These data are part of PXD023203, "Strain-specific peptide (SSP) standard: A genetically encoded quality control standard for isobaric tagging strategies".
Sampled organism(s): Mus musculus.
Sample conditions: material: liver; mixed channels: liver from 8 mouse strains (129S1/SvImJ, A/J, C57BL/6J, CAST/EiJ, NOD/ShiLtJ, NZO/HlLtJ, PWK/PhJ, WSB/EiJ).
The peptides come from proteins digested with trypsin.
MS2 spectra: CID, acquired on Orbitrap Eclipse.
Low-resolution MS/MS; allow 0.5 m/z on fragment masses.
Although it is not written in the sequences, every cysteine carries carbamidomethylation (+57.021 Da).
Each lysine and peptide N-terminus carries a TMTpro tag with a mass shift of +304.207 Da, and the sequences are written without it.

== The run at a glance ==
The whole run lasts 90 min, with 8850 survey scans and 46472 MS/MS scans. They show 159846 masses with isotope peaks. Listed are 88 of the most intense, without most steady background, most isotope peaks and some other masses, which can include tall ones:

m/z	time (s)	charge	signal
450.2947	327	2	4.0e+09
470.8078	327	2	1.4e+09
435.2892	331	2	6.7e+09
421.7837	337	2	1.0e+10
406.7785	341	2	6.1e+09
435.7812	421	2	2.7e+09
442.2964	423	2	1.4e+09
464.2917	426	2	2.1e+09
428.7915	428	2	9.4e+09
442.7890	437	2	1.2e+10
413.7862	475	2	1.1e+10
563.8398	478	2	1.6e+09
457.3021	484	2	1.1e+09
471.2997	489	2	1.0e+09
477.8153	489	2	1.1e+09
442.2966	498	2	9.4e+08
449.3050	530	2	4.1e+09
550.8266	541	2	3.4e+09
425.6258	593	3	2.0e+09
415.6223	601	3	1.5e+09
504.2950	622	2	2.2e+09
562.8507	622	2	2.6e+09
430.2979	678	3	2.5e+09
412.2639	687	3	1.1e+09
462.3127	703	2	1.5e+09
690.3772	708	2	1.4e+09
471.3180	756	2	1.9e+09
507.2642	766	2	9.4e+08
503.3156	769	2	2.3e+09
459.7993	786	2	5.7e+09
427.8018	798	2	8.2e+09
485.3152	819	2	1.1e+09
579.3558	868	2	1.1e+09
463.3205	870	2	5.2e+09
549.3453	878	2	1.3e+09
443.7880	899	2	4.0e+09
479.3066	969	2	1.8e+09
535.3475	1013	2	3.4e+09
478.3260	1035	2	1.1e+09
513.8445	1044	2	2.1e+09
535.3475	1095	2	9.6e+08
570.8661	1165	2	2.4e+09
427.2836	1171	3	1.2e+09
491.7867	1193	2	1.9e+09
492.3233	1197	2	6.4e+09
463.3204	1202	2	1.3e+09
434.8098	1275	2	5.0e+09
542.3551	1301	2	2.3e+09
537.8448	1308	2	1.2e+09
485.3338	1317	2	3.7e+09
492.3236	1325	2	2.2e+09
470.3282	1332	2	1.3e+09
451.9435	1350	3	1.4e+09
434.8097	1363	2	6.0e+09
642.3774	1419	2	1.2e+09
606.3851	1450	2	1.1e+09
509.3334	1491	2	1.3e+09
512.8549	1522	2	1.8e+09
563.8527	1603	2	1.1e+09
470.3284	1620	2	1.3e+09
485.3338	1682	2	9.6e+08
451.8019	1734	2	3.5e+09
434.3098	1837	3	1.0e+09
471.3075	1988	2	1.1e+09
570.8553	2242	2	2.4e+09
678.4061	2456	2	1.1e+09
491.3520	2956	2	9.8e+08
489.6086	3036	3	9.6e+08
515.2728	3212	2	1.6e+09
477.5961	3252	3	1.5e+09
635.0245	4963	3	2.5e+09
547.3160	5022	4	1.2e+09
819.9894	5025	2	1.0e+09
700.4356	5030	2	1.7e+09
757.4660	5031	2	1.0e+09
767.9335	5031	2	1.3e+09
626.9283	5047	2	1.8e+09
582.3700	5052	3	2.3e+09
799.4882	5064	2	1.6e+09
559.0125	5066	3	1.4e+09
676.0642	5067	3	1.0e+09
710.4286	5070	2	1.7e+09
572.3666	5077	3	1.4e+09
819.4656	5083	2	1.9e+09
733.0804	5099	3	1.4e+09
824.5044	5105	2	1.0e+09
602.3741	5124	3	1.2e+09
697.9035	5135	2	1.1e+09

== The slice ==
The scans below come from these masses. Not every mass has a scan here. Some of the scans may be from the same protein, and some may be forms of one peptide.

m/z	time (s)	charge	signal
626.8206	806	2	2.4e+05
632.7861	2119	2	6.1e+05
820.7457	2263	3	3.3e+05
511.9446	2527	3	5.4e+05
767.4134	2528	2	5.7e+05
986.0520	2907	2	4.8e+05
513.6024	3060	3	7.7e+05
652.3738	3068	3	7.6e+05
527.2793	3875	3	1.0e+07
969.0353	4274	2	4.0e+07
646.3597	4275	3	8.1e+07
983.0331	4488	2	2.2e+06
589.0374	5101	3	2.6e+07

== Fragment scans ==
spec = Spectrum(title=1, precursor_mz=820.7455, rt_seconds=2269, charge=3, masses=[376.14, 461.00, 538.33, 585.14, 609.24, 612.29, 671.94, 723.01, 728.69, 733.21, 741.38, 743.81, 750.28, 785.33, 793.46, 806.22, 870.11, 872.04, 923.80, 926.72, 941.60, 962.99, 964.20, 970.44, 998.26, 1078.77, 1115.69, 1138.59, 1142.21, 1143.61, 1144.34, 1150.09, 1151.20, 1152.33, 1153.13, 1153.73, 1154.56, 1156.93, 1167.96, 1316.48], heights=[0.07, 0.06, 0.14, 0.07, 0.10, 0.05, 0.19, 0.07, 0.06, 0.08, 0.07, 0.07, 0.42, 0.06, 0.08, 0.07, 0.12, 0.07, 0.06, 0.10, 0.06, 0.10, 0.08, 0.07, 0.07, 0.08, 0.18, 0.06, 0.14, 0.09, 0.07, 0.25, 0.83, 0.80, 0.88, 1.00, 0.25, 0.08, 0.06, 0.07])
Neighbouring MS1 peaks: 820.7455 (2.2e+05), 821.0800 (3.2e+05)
Peptide: GGGGGGGGPGGEQETQELASK plus a sodium ion in place of a proton (+21.982 Da), site not determined (about even)
Source protein: Transcriptional regulator protein Pur-beta (Purb, O35295), if the peptide is right
Peak annotations:
m/z 538.33: y2
m/z 870.11: b17^2 or y14-H2O^2
m/z 609.24: y3
m/z 926.72: b18^2
m/z 741.38: b15^2

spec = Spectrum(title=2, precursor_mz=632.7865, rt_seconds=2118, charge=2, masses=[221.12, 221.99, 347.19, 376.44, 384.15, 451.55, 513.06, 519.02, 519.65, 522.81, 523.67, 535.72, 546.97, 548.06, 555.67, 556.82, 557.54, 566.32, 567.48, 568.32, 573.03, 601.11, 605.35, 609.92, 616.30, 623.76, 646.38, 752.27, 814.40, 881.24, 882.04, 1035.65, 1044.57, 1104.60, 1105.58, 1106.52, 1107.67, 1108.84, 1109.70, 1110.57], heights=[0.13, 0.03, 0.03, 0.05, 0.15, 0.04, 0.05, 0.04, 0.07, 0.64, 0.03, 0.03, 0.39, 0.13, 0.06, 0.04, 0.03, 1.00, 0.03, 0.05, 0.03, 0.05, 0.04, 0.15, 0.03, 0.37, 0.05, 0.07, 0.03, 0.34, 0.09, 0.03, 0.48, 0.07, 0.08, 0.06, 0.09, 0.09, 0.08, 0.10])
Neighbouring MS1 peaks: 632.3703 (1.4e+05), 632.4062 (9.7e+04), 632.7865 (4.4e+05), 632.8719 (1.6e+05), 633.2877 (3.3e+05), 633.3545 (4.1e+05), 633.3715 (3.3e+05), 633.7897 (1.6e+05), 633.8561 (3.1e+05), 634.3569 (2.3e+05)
Peptide: ADNFEYSD (almost certain)
Source protein: Phosphoglucomutase-1 (Pgm1, Q9D0F9)
Peak annotations:
m/z 1044.57: b6
m/z 623.76: precursor-H2O^2
m/z 881.24: b5
m/z 384.15: y3
m/z 221.12: y2
m/z 882.04: b5 M+1
m/z 752.27: b4
m/z 513.06: y4
m/z 376.44: b1
m/z 605.35: b3

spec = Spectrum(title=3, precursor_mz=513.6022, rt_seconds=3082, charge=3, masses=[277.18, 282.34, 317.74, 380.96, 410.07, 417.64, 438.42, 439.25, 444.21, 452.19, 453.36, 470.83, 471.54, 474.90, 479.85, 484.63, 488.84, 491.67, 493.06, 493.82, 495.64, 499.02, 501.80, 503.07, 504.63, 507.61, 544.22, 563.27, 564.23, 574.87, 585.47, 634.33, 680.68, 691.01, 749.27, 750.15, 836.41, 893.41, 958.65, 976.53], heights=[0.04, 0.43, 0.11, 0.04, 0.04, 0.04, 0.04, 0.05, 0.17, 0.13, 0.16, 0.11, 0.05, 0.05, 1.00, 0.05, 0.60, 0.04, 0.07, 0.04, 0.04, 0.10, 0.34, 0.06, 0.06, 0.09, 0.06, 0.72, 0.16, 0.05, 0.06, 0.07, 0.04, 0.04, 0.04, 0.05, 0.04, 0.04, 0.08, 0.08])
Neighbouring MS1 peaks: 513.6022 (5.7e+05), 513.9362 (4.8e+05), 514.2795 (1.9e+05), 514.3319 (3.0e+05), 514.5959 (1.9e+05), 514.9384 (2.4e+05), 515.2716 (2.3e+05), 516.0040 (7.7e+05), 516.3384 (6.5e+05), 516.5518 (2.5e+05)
Peptide: FPPDGSAPYGAR (highly likely)
Source protein: Fructose-1,6-bisphosphatase 1 (Fbp1, Q9QXD6)
Peak annotations:
m/z 479.85: b7-H2O^2
m/z 563.27: y5
m/z 488.84: b7^2
m/z 282.34: y5^2
m/z 444.21: b6-H2O^2
m/z 564.23: y5 M+1
m/z 453.36: b6^2
m/z 452.19: b1
m/z 317.74: y6^2
m/z 507.61: precursor-H2O^3
m/z 976.53: b7
m/z 634.33: y6
m/z 544.22: y11^2
m/z 893.41: y9
m/z 495.64: y10^2

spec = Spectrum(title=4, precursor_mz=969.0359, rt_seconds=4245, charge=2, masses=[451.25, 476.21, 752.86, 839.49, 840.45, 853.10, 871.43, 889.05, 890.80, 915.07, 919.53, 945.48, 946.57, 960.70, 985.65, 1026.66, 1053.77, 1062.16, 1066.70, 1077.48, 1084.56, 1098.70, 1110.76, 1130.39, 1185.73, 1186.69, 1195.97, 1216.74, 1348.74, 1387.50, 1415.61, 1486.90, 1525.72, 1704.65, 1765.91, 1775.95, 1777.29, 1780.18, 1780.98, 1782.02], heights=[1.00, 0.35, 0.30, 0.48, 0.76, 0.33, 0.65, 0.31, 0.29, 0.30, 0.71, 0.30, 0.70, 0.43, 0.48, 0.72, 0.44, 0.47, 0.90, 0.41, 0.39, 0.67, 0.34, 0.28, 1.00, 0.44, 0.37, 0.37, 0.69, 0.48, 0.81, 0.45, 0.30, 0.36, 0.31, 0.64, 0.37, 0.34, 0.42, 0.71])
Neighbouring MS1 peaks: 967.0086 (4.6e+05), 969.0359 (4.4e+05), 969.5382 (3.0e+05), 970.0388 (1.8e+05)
Peptide: GNIYSLNEGYAK (almost certain)
Source protein: Fructose-1,6-bisphosphatase 1 (Fbp1, Q9QXD6)
Peak annotations:
m/z 1185.73: y8
m/z 451.25: y1
m/z 1066.70: b7
m/z 1415.61: b10
m/z 1348.74: y9
m/z 1098.70: y7
m/z 871.43: y5
m/z 839.49: b5
m/z 985.65: y6
m/z 1486.90: b11
m/z 1186.69: y8 M+1
m/z 476.21: b2

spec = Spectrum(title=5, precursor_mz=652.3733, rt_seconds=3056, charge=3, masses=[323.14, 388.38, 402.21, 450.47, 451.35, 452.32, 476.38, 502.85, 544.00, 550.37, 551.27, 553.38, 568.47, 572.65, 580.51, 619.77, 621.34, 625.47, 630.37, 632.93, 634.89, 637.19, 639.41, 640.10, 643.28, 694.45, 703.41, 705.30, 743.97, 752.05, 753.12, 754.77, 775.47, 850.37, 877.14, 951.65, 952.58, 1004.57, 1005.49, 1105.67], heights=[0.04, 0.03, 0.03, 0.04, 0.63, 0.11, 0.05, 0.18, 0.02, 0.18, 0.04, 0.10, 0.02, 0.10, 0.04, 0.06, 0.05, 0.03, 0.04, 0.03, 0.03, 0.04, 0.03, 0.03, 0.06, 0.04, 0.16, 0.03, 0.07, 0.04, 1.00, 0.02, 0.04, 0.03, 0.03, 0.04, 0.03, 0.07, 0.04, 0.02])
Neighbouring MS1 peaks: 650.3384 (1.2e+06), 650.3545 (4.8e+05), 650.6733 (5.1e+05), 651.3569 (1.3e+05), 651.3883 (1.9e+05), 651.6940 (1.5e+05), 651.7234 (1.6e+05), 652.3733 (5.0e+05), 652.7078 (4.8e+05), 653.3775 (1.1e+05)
Peptide: GIAGSTNVTGDQVK (highly likely)
Source protein: Fructose-1,6-bisphosphatase 1 (Fbp1, Q9QXD6)
Peak annotations:
m/z 753.12: b13^2
m/z 451.35: y1
m/z 502.85: b8^2
m/z 550.37: y2
m/z 703.41: b12^2
m/z 452.32: y1 M+1
m/z 553.38: b9^2
m/z 572.65: b10-H2O^2
m/z 1004.57: b8
m/z 476.38: y6^2
m/z 551.27: y2 M+1
m/z 1005.49: b8 M+1
m/z 951.65: y6
m/z 775.47: y4-H2O
m/z 850.37: y5
m/z 639.41: b11^2
m/z 705.30: y11^2
m/z 1105.67: b9

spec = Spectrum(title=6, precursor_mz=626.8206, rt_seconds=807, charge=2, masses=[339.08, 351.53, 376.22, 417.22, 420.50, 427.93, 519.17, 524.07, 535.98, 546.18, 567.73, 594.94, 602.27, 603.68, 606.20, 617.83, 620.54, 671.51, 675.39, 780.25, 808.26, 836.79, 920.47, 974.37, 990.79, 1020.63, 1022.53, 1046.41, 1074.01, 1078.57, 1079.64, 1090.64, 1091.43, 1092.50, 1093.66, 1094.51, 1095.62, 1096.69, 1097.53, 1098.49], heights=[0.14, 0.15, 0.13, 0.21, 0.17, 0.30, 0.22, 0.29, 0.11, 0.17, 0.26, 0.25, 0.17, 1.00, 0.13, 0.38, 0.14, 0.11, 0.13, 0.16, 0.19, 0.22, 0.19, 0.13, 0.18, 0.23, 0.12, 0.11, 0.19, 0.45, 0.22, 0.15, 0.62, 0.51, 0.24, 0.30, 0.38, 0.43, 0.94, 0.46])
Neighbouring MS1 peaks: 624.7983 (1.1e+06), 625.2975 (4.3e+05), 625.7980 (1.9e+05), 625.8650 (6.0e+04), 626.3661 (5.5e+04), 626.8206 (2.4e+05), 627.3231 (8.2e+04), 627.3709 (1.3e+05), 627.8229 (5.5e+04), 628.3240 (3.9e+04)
Peptide: AS[Formyl]ESELER (about even)
Source protein: Plectin (Plec, Q9QXS1), if the peptide is right
Peak annotations:
m/z 1078.57: b7
m/z 617.83: precursor-H2O^2
m/z 1079.64: b7 M+1
m/z 417.22: y3
m/z 546.18: y4
m/z 602.27: b3-H2O
m/z 620.54: b3
m/z 376.22: b1

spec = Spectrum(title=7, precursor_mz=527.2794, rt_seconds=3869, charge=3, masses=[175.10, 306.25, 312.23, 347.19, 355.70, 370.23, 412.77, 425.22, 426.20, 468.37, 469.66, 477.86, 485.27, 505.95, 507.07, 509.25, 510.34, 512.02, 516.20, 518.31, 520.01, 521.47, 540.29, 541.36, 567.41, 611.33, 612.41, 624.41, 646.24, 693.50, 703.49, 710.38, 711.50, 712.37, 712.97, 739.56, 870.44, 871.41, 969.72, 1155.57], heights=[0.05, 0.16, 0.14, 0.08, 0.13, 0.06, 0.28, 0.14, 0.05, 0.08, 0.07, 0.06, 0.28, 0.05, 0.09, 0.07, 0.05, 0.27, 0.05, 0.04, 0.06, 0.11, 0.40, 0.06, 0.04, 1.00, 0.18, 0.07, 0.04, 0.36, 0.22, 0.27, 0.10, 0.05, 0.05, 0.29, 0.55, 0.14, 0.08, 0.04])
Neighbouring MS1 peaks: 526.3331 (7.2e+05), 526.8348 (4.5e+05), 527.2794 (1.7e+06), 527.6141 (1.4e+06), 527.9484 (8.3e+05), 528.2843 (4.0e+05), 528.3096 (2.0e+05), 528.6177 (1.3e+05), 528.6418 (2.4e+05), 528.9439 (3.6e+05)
Peptide: YVGS[Formyl]MVADIHR (highly likely)
Source protein: Fructose-1,6-bisphosphatase 1 (Fbp1, Q9QXD6)
Peak annotations:
m/z 611.33: y5
m/z 870.44: b5
m/z 540.29: y4
m/z 739.56: b4
m/z 485.27: b6^2
m/z 512.02: b7-H2O^2
m/z 710.38: y6
m/z 703.49: b10^2
m/z 612.41: y5 M+1
m/z 306.25: y5^2
m/z 425.22: y3
m/z 312.23: y2
m/z 871.41: b5 M+1
m/z 355.70: y6^2
m/z 711.50: y6 M+1
m/z 507.07: y9^2
m/z 969.72: b6
m/z 468.37: b1
m/z 624.41: b3
m/z 370.23: b4^2
m/z 541.36: y4 M+1
m/z 175.10: y1
m/z 426.20: y3 M+1
m/z 567.41: b2
m/z 1155.57: b8

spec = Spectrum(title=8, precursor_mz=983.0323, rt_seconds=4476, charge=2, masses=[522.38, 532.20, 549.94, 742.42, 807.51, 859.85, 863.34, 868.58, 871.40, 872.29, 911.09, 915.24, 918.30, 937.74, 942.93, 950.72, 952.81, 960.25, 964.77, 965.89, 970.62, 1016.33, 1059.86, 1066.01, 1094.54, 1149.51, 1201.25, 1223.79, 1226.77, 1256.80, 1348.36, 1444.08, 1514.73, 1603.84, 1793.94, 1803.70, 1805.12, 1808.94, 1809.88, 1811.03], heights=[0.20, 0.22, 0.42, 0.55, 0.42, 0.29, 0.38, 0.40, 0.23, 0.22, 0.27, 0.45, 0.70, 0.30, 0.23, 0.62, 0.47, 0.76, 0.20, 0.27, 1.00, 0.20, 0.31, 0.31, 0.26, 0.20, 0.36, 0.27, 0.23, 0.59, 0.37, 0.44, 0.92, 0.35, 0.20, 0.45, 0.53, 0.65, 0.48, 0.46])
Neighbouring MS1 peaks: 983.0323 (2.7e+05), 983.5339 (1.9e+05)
Relative to scan 4, the neutral mass is about 27.99 Da heavier. The peaks in common include scan 4's y5. Moved by the same mass: scan 4's b7 to 1094.54, b11 to 1514.73.
Peptide: GNIYS[Formyl]LNEGYAK (more likely than not)
Source protein: Fructose-1,6-bisphosphatase 1 (Fbp1, Q9QXD6), if the peptide is right
Peak annotations:
m/z 1514.73: b11
m/z 742.42: y4
m/z 549.94: y7^2
m/z 1603.84: y11
m/z 1223.79: b8
m/z 1094.54: b7
m/z 871.40: y5
m/z 522.38: y2

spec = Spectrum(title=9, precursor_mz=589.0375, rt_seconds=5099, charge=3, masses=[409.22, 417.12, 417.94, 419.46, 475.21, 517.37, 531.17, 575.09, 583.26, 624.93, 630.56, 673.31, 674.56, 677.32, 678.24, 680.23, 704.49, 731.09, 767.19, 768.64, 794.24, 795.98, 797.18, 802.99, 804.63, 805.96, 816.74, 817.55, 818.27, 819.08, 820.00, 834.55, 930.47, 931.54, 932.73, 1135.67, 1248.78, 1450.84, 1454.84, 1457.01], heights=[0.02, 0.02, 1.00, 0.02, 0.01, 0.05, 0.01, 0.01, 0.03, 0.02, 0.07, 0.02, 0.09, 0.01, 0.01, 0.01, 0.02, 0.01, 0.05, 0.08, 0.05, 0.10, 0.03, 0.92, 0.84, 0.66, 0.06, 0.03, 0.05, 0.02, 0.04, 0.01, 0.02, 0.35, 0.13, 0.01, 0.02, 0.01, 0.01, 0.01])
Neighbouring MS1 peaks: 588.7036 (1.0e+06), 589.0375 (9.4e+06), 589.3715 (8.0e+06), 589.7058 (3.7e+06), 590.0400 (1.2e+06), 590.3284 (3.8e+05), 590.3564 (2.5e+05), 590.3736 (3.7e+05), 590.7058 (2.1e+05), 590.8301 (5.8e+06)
Peptide: LVLWDINKR (almost certain)
Source protein: 17-beta-hydroxysteroid dehydrogenase 13 (Hsd17b13, Q8VCR2)
Peak annotations:
m/z 417.94: y4^2
m/z 931.54: b5
m/z 932.73: b5 M+1
m/z 795.98: b8^2
m/z 674.56: y8^2
m/z 630.56: b3
m/z 816.74: b4
m/z 517.37: b2
m/z 583.26: precursor-H2O^3
m/z 704.49: y3-NH3
m/z 1248.78: y7
m/z 834.55: y4
m/z 1135.67: y6

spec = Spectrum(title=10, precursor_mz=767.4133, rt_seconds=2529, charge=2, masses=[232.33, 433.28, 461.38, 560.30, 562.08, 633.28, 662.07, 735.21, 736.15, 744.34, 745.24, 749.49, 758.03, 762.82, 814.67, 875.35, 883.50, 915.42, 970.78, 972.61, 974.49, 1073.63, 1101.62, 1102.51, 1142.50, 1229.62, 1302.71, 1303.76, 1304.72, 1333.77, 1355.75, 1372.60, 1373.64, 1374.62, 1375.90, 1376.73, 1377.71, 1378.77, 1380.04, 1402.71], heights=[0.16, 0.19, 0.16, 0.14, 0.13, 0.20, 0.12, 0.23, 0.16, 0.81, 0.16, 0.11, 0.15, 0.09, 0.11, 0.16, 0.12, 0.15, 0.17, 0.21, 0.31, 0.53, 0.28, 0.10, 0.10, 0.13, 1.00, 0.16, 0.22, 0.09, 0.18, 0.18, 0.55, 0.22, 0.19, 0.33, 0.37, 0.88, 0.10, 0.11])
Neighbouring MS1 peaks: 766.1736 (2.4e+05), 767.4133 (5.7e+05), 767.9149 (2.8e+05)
Peptide: QEAT[Formyl]LVVGGDGR (highly likely)
Source protein: Phosphoglucomutase-1 (Pgm1, Q9D0F9)
Peak annotations:
m/z 1302.71: b10
m/z 744.34: b4-H2O
m/z 1073.63: b7
m/z 974.49: b6
m/z 1101.62: y11
m/z 972.61: y10
m/z 633.28: b3
m/z 433.28: b1
m/z 1303.76: b10 M+1
m/z 232.33: y2
m/z 875.35: b5
m/z 461.38: y5
m/z 560.30: y6
m/z 883.50: y9-H2O
m/z 1102.51: y11 M+1

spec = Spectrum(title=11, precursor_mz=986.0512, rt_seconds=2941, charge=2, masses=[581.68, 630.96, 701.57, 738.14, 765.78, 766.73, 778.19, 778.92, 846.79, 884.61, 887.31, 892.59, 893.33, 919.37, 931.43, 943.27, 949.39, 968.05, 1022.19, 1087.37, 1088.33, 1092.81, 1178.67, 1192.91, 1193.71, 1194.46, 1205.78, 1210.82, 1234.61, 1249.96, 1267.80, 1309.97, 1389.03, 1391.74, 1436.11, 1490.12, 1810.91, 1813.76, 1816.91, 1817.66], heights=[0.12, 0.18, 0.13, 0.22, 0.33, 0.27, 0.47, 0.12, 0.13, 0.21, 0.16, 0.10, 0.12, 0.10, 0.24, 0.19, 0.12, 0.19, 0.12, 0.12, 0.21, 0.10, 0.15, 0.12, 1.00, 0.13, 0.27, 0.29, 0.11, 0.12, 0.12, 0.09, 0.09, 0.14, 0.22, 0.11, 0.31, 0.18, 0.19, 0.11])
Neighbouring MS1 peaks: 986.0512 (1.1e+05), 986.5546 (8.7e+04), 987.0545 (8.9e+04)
Peptide: KFPPDGSAPYGAR (highly likely)
Source protein: Fructose-1,6-bisphosphatase 1 (Fbp1, Q9QXD6)
Peak annotations:
m/z 1193.71: b5
m/z 778.19: y8
m/z 884.61: b2
m/z 1391.74: b8-NH3
m/z 893.33: y9
m/z 1087.37: y11
m/z 1234.61: y12

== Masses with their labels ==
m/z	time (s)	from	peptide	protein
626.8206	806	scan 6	AS[Formyl]ESELER (only a guess)	Plec, if the peptide is right
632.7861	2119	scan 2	ADNFEYSD	Pgm1
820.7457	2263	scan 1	GGGGGGGGPGGEQETQELASK plus a sodium ion in place of a proton (+21.982 Da), site not determined (only a guess)	Purb, if the peptide is right
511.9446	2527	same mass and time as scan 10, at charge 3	QEAT[Formyl]LVVGGDGR	Pgm1
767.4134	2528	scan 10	QEAT[Formyl]LVVGGDGR	Pgm1
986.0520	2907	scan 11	KFPPDGSAPYGAR	Fbp1
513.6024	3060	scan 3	FPPDGSAPYGAR	Fbp1
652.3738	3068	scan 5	GIAGSTNVTGDQVK	Fbp1
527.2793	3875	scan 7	YVGS[Formyl]MVADIHR	Fbp1
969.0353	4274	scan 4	GNIYSLNEGYAK	Fbp1
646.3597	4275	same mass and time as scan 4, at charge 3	GNIYSLNEGYAK	Fbp1
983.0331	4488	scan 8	GNIYS[Formyl]LNEGYAK (uncertain)	Fbp1, if the peptide is right
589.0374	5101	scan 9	LVLWDINKR	Hsd17b13

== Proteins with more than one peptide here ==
- Scans 2 and 10: 2 peptides of Phosphoglucomutase-1 (Pgm1, Q9D0F9). These scans cover residues 53-64 and 471-478 of its 562 residues.
- Scans 3, 4, 5, 7 and 11: 5 peptides of Fructose-1,6-bisphosphatase 1 (Fbp1, Q9QXD6). These scans cover residues 59-72, 207-218 and 232-255 of its 338 residues. Scan 8 may belong here too.